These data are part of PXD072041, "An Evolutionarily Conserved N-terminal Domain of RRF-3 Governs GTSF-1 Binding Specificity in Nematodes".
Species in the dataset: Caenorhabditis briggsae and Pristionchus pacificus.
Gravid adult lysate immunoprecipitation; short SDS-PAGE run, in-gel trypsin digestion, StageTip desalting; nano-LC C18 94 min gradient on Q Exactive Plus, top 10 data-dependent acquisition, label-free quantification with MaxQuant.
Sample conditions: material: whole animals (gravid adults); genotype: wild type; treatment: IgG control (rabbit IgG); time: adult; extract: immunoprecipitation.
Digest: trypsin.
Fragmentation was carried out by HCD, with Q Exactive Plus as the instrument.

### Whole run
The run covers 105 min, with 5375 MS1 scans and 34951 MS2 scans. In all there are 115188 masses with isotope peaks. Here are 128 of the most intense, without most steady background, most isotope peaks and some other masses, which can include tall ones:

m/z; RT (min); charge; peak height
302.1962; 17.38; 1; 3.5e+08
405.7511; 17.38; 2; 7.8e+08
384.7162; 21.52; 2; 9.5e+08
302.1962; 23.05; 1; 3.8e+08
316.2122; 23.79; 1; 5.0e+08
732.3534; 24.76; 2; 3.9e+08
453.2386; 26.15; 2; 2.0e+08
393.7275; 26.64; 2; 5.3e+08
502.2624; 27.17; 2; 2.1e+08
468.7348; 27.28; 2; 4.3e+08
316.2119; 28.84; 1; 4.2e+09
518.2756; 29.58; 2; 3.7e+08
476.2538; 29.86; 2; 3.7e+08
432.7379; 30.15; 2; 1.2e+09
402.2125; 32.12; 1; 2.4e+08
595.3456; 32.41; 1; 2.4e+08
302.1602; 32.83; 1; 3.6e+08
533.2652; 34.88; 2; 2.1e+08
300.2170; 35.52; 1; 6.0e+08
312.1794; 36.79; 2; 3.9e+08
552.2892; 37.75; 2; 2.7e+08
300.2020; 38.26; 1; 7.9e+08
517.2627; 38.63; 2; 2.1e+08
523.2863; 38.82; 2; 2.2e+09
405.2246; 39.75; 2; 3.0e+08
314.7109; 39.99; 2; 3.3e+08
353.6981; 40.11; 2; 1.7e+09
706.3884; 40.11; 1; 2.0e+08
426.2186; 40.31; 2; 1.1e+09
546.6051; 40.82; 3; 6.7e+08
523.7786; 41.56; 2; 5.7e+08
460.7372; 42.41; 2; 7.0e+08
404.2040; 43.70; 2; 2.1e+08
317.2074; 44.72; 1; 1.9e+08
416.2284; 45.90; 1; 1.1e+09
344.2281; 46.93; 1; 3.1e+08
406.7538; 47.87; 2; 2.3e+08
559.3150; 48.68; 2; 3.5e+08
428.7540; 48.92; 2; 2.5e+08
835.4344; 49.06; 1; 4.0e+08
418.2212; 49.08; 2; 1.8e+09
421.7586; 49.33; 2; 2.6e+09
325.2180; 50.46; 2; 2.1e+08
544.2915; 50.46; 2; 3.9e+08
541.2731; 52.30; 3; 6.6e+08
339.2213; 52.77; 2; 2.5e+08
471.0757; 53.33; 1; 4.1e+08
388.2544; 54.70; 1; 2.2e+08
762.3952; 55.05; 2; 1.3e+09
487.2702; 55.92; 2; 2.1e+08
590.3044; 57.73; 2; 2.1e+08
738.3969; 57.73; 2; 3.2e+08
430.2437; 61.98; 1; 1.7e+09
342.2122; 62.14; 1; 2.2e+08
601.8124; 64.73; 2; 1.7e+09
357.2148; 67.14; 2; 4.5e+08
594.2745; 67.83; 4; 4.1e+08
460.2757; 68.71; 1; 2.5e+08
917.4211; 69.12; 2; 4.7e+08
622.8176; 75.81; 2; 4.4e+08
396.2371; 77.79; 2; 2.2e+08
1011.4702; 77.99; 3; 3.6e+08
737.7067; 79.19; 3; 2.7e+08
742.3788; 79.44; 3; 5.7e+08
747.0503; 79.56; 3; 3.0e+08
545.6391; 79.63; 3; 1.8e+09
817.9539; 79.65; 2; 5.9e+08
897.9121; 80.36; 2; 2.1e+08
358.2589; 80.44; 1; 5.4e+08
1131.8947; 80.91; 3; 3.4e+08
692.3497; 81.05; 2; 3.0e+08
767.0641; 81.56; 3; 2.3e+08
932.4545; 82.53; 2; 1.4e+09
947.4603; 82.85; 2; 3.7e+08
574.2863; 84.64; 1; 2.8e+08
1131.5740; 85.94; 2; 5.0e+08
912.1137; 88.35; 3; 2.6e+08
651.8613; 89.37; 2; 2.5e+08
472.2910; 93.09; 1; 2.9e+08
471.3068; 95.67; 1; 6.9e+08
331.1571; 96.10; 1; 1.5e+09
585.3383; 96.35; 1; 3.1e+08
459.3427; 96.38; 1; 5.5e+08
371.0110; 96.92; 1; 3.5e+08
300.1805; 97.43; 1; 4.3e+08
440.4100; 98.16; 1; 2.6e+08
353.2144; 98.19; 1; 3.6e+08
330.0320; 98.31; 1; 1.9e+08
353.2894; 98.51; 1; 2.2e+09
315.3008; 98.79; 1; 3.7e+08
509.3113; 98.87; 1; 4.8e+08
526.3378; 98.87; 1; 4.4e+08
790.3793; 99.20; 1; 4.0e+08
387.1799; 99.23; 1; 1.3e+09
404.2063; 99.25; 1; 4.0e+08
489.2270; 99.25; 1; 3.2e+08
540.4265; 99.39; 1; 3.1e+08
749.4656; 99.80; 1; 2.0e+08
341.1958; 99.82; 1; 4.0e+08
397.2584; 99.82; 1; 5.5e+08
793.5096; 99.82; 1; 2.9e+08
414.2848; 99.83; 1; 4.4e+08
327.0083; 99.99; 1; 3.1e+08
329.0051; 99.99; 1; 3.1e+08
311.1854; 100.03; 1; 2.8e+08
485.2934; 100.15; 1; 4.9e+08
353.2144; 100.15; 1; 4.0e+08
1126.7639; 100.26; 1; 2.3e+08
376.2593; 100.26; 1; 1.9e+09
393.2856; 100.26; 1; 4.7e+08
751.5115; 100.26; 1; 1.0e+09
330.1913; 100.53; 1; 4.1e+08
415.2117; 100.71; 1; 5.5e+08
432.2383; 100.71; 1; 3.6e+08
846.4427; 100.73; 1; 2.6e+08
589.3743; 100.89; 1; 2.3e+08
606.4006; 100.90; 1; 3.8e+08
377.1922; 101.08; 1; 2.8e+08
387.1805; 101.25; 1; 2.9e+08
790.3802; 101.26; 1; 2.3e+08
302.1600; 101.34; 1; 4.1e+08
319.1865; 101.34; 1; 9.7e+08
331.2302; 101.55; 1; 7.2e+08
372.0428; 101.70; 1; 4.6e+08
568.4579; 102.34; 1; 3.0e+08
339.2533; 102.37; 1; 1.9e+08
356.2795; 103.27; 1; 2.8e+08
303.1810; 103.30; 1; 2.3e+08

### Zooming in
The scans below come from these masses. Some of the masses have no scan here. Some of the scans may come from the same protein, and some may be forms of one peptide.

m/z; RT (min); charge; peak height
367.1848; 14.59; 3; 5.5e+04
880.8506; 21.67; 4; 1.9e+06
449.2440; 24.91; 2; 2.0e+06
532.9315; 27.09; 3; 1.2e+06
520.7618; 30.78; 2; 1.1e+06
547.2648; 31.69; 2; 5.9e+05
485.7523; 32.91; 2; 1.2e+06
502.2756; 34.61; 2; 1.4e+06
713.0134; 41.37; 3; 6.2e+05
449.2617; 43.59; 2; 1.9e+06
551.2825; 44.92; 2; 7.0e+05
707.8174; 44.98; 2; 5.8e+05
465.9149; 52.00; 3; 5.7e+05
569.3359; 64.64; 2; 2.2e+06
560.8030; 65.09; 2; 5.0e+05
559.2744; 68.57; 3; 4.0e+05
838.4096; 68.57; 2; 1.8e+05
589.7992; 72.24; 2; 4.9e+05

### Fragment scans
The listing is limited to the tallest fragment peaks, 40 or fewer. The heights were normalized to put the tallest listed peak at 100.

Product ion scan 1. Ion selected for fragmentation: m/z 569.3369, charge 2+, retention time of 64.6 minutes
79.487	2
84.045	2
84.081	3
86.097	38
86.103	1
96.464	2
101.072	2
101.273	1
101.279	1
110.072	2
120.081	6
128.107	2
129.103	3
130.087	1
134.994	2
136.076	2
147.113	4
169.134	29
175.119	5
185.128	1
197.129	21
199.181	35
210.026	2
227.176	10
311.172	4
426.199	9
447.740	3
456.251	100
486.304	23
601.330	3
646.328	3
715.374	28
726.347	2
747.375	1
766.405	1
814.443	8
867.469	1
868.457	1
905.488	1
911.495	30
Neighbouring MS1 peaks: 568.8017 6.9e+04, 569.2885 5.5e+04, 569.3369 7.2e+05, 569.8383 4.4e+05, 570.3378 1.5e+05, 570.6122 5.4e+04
Fragment ions: 456.251 is y8++, 86.097 is imm L/I, 199.181 is a2, 911.495 is y8, 169.134 is PV-CO internal, 715.374 is y6, 486.304 is y4, 197.129 is PV internal, 227.176 is b2, 426.199 is PVND internal, 814.443 is y7, 175.119 is y1, 311.172 is PVN internal, 601.330 is y5, 447.740 is y8-NH3++
Candidate sequences: {"LIPVNDPTLR": "fairly confident"}
From: Ketn-1 (WBGene00115220, A0A2A6C1B7, Pristionchus pacificus)

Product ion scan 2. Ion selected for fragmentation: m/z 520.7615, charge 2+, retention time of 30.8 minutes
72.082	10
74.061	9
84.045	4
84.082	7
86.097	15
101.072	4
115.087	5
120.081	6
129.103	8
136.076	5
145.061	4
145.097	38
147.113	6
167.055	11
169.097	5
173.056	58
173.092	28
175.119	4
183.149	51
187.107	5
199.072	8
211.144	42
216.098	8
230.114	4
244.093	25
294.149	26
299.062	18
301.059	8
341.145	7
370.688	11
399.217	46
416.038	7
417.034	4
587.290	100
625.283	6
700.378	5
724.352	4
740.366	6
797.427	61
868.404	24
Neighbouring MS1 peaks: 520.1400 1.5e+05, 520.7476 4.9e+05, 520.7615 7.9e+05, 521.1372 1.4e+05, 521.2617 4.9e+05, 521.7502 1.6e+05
Fragment ions: 587.290 is y5, 797.427 is y7, 173.056 is b2, 183.149 is PL-CO internal, 399.217 is y7++, 211.144 is PL internal, 294.149 is y5++, 244.093 is b3, 86.097 is imm L/I, 216.098 is a3, 341.145 is b4, 700.378 is y6, 169.097 is AP internal, 175.119 is y1, 145.061 is a2
Candidate sequences: {"DGAPLPNSNR": "confident"}
From: Ketn-1 (WBGene00115220, A0A2A6C1B7, Pristionchus pacificus)
Likely co-fragmented peptide: TAGSVADYEK [z=2] - 147.113 is y1, 173.092 is b2, 230.114 is b3, 625.283 is y5, 724.352 is y6, 868.404 is y8

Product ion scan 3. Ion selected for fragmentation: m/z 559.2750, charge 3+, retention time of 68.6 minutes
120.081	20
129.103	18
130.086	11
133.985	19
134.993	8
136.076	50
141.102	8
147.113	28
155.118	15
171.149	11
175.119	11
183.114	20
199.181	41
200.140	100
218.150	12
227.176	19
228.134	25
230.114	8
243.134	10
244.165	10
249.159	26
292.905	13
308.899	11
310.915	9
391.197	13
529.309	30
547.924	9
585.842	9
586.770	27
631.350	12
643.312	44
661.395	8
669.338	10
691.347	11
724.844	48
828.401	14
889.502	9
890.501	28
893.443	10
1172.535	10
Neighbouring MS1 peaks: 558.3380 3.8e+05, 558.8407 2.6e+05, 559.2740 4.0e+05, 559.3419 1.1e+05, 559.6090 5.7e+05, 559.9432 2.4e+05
Fragment ions: 200.140 is a2, 136.076 is imm Y, 724.844 is y12++, 643.312 is y11++, 147.113 is y1, 586.770 is y10++, 228.134 is b2, 129.103 is y1-H2O, 828.401 is y7, 391.197 is b3, 218.150 is y2, 691.347 is y6, 130.086 is y1-NH3, 1172.535 is y10, 230.114 is TQ internal
Candidate sequences: {"NLYLDTQHAESWAK": "confident"}
From: Ketn-1 (WBGene00115220, A0A2A6C1B7, Pristionchus pacificus)

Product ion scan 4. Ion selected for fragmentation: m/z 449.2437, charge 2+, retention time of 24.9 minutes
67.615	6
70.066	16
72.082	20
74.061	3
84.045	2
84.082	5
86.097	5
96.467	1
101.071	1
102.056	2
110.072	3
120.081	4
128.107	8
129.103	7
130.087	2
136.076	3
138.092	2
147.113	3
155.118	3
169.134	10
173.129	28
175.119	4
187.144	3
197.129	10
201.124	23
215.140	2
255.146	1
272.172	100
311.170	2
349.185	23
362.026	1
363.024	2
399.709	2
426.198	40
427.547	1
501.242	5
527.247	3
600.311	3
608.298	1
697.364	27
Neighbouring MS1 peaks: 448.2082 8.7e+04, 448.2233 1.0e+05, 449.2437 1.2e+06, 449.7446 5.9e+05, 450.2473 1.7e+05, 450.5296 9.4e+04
Fragment ions: 272.172 is y2, 426.198 is PVND internal, 173.129 is a2, 697.364 is y6, 201.124 is b2, 349.185 is y6++, 72.082 is imm V, 70.066 is imm P, 197.129 is PV internal, 169.134 is PV-CO internal, 501.242 is y4, 175.119 is y1, 74.061 is imm T, 600.311 is y5, 311.170 is PVN internal, 399.709 is y7++, 255.146 is y2-NH3
Candidate sequences: {"VTPVNDPR": "confident"}
From: Ketn-1 (WBGene00115220, A0A2A6C1B7, Pristionchus pacificus)

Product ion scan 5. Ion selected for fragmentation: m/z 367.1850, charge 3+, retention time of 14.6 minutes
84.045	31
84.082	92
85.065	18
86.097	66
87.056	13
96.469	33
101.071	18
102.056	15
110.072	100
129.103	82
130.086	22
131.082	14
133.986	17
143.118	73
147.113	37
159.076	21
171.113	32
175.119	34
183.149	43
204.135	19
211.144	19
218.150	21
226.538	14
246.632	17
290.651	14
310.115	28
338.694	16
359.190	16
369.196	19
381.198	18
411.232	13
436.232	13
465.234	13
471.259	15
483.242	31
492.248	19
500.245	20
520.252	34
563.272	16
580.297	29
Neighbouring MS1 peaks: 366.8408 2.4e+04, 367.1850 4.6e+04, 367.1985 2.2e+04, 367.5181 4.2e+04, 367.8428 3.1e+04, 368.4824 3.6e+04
Fragment ions: 110.072 is imm H, 86.097 is imm L/I, 175.119 is y1, 520.252 is b5, 483.242 is y4, 580.297 is y5, 310.115 is b3, 369.196 is y3, 563.272 is y5-NH3, 290.651 is y5++, 87.056 is imm N, 465.234 is y4-H2O
Candidate sequences: {"DGHPLPNGHR": "confident"}
From: Ketn-1 (WBGene00115220, A0A2A6C1B7, Pristionchus pacificus)

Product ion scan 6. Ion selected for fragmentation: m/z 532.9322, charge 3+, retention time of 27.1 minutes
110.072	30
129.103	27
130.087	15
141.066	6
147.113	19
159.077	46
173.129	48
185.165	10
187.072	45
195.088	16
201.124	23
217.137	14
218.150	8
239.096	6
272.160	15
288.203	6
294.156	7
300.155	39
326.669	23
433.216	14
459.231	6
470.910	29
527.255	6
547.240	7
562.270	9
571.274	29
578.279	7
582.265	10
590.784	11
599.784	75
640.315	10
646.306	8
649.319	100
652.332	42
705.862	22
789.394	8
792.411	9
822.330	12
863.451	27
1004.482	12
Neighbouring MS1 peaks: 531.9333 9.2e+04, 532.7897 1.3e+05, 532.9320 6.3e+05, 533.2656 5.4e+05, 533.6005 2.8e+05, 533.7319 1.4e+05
Fragment ions: 649.319 is y12++, 599.784 is y11++, 159.077 is a2, 187.072 is b2, 652.332 is y6, 300.155 is b3, 110.072 is imm H, 470.910 is y13+++, 571.274 is y10++, 129.103 is y1-H2O, 326.669 is y6++, 201.124 is y2-NH3, 705.862 is y13++, 147.113 is y1, 195.088 is GH internal, 272.160 is a3, 130.087 is y1-NH3, 433.216 is y12+++, 1004.482 is y9, 590.784 is y11-H2O++, 640.315 is y12-H2O++, 562.270 is y10-H2O++, 218.150 is y2, 789.394 is y7, 294.156 is VGH internal, 527.255 is precursor-NH3+++, 459.231 is y8++
Candidate sequences: {"DAIVGHSQHPSSYAK": "confident"}
From: Ketn-1 (WBGene00115220, A0A2A6C1B7, Pristionchus pacificus)

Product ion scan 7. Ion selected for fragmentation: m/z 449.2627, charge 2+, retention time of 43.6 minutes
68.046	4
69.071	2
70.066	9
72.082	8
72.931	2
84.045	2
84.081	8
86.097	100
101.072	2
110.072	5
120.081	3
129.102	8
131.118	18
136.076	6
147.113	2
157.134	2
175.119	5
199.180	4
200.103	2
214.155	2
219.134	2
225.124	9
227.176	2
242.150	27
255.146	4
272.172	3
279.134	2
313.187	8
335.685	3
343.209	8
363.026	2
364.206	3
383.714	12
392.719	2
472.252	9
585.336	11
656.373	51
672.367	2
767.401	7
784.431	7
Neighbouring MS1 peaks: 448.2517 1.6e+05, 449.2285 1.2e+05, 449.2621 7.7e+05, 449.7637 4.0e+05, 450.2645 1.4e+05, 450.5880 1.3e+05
Fragment ions: 86.097 is imm L/I, 656.373 is y6, 242.150 is b2, 383.714 is y7-H2O++, 585.336 is y5, 472.252 is y4, 225.124 is b2-NH3, 70.066 is imm P, 343.209 is y3, 313.187 is b3, 784.431 is y7, 767.401 is y7-NH3, 175.119 is y1, 255.146 is y2-NH3, 272.172 is y2, 101.072 is imm Q, 392.719 is y7++, 84.045 is imm E-H2O, 200.103 is QA internal, 214.155 is a2
Candidate sequences: {"IQALEAPR": "confident"}
From: Ketn-1 (WBGene00115220, A0A2A6C1B7, Pristionchus pacificus)

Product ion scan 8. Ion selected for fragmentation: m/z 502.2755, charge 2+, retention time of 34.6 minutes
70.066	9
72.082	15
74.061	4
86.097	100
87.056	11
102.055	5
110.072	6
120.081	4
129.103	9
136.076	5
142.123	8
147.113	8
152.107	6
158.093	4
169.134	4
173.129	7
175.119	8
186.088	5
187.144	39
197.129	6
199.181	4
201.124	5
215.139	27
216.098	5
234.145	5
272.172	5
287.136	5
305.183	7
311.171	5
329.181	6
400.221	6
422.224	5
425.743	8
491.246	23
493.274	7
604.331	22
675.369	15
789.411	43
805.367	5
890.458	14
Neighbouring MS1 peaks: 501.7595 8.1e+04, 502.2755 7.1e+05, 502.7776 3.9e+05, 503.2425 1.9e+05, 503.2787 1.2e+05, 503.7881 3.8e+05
Fragment ions: 86.097 is imm L/I, 789.411 is y8, 187.144 is a2, 215.139 is b2, 491.246 is y5, 604.331 is y6, 675.369 is y7, 890.458 is y9, 87.056 is imm N, 129.103 is y1-H2O, 147.113 is y1, 493.274 is precursor-H2O++, 305.183 is y3, 400.221 is b4, 197.129 is b2-H2O, 329.181 is b3, 311.171 is b3-H2O, 186.088 is NA internal, 102.055 is imm E, 216.098 is TN internal, 234.145 is y2, 287.136 is TNA internal, 74.061 is imm T, 158.093 is NA-CO internal
Candidate sequences: {"LTNALGEASK": "confident"}
From: Ketn-1 (WBGene00115220, A0A2A6C1B7, Pristionchus pacificus)

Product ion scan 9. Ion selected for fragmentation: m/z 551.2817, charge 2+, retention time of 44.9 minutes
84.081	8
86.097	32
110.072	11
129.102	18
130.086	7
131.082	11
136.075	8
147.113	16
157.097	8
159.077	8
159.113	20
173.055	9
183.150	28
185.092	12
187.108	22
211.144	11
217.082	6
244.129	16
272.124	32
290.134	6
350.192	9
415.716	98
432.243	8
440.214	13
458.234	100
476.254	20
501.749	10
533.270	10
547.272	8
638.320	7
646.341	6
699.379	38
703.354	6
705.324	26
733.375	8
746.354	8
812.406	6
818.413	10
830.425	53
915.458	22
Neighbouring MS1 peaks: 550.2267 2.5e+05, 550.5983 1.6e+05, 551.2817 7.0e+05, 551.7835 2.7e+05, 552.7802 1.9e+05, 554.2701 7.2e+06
Fragment ions: 458.234 is y8++, 86.097 is imm L/I, 705.324 is y6, 915.458 is y8, 187.108 is b2, 159.113 is a2, 476.254 is y4, 129.102 is y1-H2O, 147.113 is y1, 440.214 is PIND internal, 818.413 is y7, 501.749 is y9++, 84.081 is imm K-NH3, 130.086 is y1-NH3
Candidate sequences: {"VSPINDPTMK": "fairly confident"}
From: Ketn-1 (WBGene00115220, A0A2A6C1B7, Pristionchus pacificus)

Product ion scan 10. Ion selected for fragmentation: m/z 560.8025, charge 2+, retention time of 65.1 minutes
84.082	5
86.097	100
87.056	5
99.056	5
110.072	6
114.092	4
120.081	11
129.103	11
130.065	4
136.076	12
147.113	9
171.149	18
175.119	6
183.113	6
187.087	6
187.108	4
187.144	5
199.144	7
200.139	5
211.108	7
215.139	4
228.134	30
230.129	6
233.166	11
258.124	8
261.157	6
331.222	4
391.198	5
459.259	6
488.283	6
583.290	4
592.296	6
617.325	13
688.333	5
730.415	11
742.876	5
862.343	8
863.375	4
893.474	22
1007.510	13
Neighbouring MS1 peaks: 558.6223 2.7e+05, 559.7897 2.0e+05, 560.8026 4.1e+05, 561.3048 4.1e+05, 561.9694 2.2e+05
Fragment ions: 86.097 is imm L/I, 228.134 is b2, 893.474 is y7, 1007.510 is y8, 617.325 is y5, 136.076 is imm Y, 129.103 is y1-H2O, 730.415 is y6, 147.113 is y1, 211.108 is b2-NH3, 488.283 is y4, 261.157 is y2, 200.139 is a2, 391.198 is b3, 84.082 is imm K-NH3, 87.056 is imm N
Candidate sequences: {"INYLENLNK": "confident"}
From: Ketn-1 (WBGene00115220, A0A2A6C1B7, Pristionchus pacificus)

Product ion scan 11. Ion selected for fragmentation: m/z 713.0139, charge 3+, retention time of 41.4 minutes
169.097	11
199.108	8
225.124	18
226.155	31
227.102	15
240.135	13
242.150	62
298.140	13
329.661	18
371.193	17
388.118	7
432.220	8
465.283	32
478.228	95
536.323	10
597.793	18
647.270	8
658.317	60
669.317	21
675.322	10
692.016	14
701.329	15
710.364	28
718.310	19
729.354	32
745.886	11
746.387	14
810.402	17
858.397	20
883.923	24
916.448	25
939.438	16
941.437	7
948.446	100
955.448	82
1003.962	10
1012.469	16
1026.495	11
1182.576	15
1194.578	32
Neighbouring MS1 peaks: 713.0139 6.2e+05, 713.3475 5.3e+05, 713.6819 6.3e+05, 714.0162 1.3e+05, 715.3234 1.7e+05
Fragment ions: 948.446 is y17++, 478.228 is y8++, 955.448 is y8, 242.150 is b2, 658.317 is y5, 729.354 is y6, 465.283 is PKPAA internal, 1194.578 is y11, 226.155 is PK internal, 710.364 is y13++, 916.448 is y17-CH4SO++, 883.923 is y16++, 858.397 is y7, 718.310 is b6, 225.124 is b2-NH3, 597.793 is y11++, 329.661 is y5++, 371.193 is b3, 810.402 is y15++, 1012.469 is y18++, 939.438 is y17-H2O++, 1182.576 is b11, 227.102 is PE internal, 746.387 is y14++ 13C, 298.140 is EAP internal, 240.135 is PAA internal, 745.886 is y14++, 1026.495 is y9, 169.097 is AP internal, 675.322 is y18+++, 1003.962 is y18-NH3++, 432.220 is y3, 647.270 is b5, 199.108 is PE-CO internal
Candidate sequences: {"IQEM[Oxidation]EAPKPAAPEAPEQER": "confident"}
From: Ketn-1 (WBGene00115220, A0A2A6C1B7, Pristionchus pacificus)

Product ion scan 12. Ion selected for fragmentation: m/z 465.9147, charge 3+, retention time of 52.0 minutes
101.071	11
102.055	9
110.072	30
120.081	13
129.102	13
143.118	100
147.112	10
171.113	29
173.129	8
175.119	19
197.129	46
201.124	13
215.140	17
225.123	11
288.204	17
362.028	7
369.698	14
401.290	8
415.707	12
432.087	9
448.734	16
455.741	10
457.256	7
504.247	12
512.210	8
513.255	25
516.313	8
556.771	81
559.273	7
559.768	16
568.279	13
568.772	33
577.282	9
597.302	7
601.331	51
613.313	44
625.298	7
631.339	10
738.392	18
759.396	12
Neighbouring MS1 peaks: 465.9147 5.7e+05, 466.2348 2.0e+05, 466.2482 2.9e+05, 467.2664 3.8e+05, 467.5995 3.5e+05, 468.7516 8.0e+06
Fragment ions: 143.118 is a2, 556.771 is y10++, 601.331 is y5, 613.313 is y11++, 110.072 is imm H, 171.113 is b2, 513.255 is y9++, 175.119 is y1, 738.392 is y6, 288.204 is y2, 369.698 is y6++, 201.124 is IS internal, 504.247 is y9-H2O++, 455.741 is y8++, 102.055 is imm E, 173.129 is IS-CO internal
Candidate sequences: {"GIISDTAHPESLR": "confident"}
From: Ketn-1 (WBGene00115220, A0A2A6C1B7, Pristionchus pacificus)

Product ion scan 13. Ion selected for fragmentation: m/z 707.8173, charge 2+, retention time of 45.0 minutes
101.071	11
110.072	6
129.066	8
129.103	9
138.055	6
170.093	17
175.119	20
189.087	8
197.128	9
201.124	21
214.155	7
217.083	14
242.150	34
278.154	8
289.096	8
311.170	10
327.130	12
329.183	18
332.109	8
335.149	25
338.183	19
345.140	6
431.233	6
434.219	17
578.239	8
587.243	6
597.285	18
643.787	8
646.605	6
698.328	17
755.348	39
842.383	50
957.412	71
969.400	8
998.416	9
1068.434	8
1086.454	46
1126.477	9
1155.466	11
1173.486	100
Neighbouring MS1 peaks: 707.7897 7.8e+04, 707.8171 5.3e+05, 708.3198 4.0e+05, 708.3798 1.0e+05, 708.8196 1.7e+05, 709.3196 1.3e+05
Fragment ions: 1173.486 is y10, 957.412 is y8, 842.383 is y7, 1086.454 is y9, 755.348 is y6, 242.150 is b3, 335.149 is y2, 201.124 is IS internal, 175.119 is y1, 597.285 is y4, 329.183 is b4, 434.219 is y3, 698.328 is y5, 217.083 is SE internal, 1155.466 is y10-H2O, 101.071 is a2, 311.170 is b4-H2O, 129.066 is b2, 1068.434 is y9-H2O, 189.087 is SE-CO internal, 332.109 is SED internal, 578.239 is y10-H2O++, 643.787 is y11++, 214.155 is a3, 587.243 is y10++
Candidate sequences: {"GAISEDSGTYVC[Carbamidomethyl]R": "confident"}
From: Ketn-1 (WBGene00115220, A0A2A6C1B7, Pristionchus pacificus)

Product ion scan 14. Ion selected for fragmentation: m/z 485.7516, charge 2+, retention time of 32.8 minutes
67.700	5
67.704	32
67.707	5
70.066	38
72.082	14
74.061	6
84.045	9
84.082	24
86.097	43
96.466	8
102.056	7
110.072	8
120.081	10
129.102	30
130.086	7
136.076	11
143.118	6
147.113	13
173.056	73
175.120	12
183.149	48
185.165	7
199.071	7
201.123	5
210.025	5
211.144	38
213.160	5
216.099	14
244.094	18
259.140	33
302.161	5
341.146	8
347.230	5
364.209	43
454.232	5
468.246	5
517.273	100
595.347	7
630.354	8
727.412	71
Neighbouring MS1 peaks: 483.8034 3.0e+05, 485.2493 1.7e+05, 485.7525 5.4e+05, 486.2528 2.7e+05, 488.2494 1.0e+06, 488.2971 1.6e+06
Fragment ions: 517.273 is y5, 173.056 is b2, 727.412 is y7, 183.149 is PL-CO internal, 86.097 is imm L/I, 364.209 is y7++, 70.066 is imm P, 211.144 is PL internal, 259.140 is y5++, 244.094 is b3, 216.099 is a3, 175.120 is y1, 341.146 is b4, 630.354 is y6, 454.232 is b5
Candidate sequences: {"DGAPLPASSR": "leaning"}
From: Ketn-1 (WBGene00115220, A0A2A6C1B7, Pristionchus pacificus), if the peptide is right

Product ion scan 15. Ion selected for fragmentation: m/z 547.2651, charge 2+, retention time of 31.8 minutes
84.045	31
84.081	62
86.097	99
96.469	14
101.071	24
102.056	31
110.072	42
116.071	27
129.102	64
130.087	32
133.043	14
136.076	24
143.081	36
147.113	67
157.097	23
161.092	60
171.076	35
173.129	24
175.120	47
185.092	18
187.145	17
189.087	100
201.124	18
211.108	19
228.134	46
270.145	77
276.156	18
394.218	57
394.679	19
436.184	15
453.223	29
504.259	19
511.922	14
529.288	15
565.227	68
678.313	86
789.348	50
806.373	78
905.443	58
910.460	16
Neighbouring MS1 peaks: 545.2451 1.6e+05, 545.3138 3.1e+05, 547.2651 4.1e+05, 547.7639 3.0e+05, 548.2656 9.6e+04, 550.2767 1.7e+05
Fragment ions: 189.087 is b2, 86.097 is imm L/I, 678.313 is y5, 806.373 is y6, 270.145 is b3-H2O, 565.227 is y4, 147.113 is y1, 129.102 is y1-H2O, 84.081 is imm K-NH3, 161.092 is a2, 905.443 is y7, 789.348 is y6-NH3, 228.134 is VQ internal, 171.076 is b2-H2O, 130.087 is y1-NH3, 84.045 is imm E-H2O, 102.056 is imm E, 453.223 is y7++, 173.129 is TV-CO internal, 101.071 is imm Q, 394.679 is y6-H2O++, 276.156 is y2, 201.124 is TV internal, 436.184 is y3, 133.043 is imm C(cam)
Candidate sequences: {"STVQIEC[Carbamidomethyl]EK": "confident"}
From: Ketn-1 (WBGene00115220, A0A2A6C1B7, Pristionchus pacificus)

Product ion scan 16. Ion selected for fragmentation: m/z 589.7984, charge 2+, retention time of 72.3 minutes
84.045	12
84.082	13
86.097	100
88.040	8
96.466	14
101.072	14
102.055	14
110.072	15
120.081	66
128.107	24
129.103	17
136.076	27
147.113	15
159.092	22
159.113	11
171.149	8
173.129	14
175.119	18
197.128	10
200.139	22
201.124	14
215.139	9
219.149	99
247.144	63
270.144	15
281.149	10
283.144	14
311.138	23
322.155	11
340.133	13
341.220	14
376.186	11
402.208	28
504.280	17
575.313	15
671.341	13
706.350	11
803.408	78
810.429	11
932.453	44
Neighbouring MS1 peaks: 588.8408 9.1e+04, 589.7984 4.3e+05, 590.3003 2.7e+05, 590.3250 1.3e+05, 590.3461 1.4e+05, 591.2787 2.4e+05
Fragment ions: 86.097 is imm L/I, 219.149 is a2, 803.408 is y7, 120.081 is imm F, 247.144 is b2, 932.453 is y8, 402.208 is y7++, 175.119 is y1, 504.280 is y4, 575.313 is y5, 173.129 is SL-CO internal, 201.124 is SL internal, 102.055 is imm E, 84.045 is imm E-H2O, 376.186 is b3, 706.350 is y6
Candidate sequences: {"FVEPMASLER": "confident"}
From: Ketn-1 (WBGene00115220, A0A2A6C1B7, Pristionchus pacificus)

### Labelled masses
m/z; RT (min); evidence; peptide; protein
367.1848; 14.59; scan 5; DGHPLPNGHR; Ketn-1 (A0A2A6C1B7)
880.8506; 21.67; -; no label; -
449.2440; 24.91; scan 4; VTPVNDPR; Ketn-1 (A0A2A6C1B7)
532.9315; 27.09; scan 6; DAIVGHSQHPSSYAK; Ketn-1 (A0A2A6C1B7)
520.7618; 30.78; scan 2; DGAPLPNSNR; Ketn-1 (A0A2A6C1B7)
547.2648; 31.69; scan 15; STVQIEC[Carbamidomethyl]EK; Ketn-1 (A0A2A6C1B7)
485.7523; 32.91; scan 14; DGAPLPASSR (uncertain); Ketn-1 (A0A2A6C1B7), if the peptide is right
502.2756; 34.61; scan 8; LTNALGEASK; Ketn-1 (A0A2A6C1B7)
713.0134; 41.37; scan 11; IQEM[Oxidation]EAPKPAAPEAPEQER; Ketn-1 (A0A2A6C1B7)
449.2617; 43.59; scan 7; IQALEAPR; Ketn-1 (A0A2A6C1B7)
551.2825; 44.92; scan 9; VSPINDPTMK; Ketn-1 (A0A2A6C1B7)
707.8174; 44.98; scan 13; GAISEDSGTYVC[Carbamidomethyl]R; Ketn-1 (A0A2A6C1B7)
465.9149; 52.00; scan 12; GIISDTAHPESLR; Ketn-1 (A0A2A6C1B7)
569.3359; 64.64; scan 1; LIPVNDPTLR; Ketn-1 (A0A2A6C1B7)
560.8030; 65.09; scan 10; INYLENLNK; Ketn-1 (A0A2A6C1B7)
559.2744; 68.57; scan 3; NLYLDTQHAESWAK; Ketn-1 (A0A2A6C1B7)
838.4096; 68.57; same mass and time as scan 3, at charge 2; NLYLDTQHAESWAK; Ketn-1 (A0A2A6C1B7)
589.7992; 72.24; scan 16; FVEPMASLER; Ketn-1 (A0A2A6C1B7)

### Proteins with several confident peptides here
- Scans 1, 2, 3, 4, 5, 6, 7, 8, 9, 10, 11, 12, 13, 15 and 16: 15 peptides of Ketn-1 (WBGene00115220, A0A2A6C1B7, Pristionchus pacificus). These scans cover residues 1169-1178, 1209-1231, 1256-1264, 1319-1328, 1720-1753, 1842-1850, 1984-1996, 2117-2130, 2176-2185, 2377-2386, 2398-2405, 2413-2422 and 2485-2492 of its 4883 residues. Scan 14 may belong here too.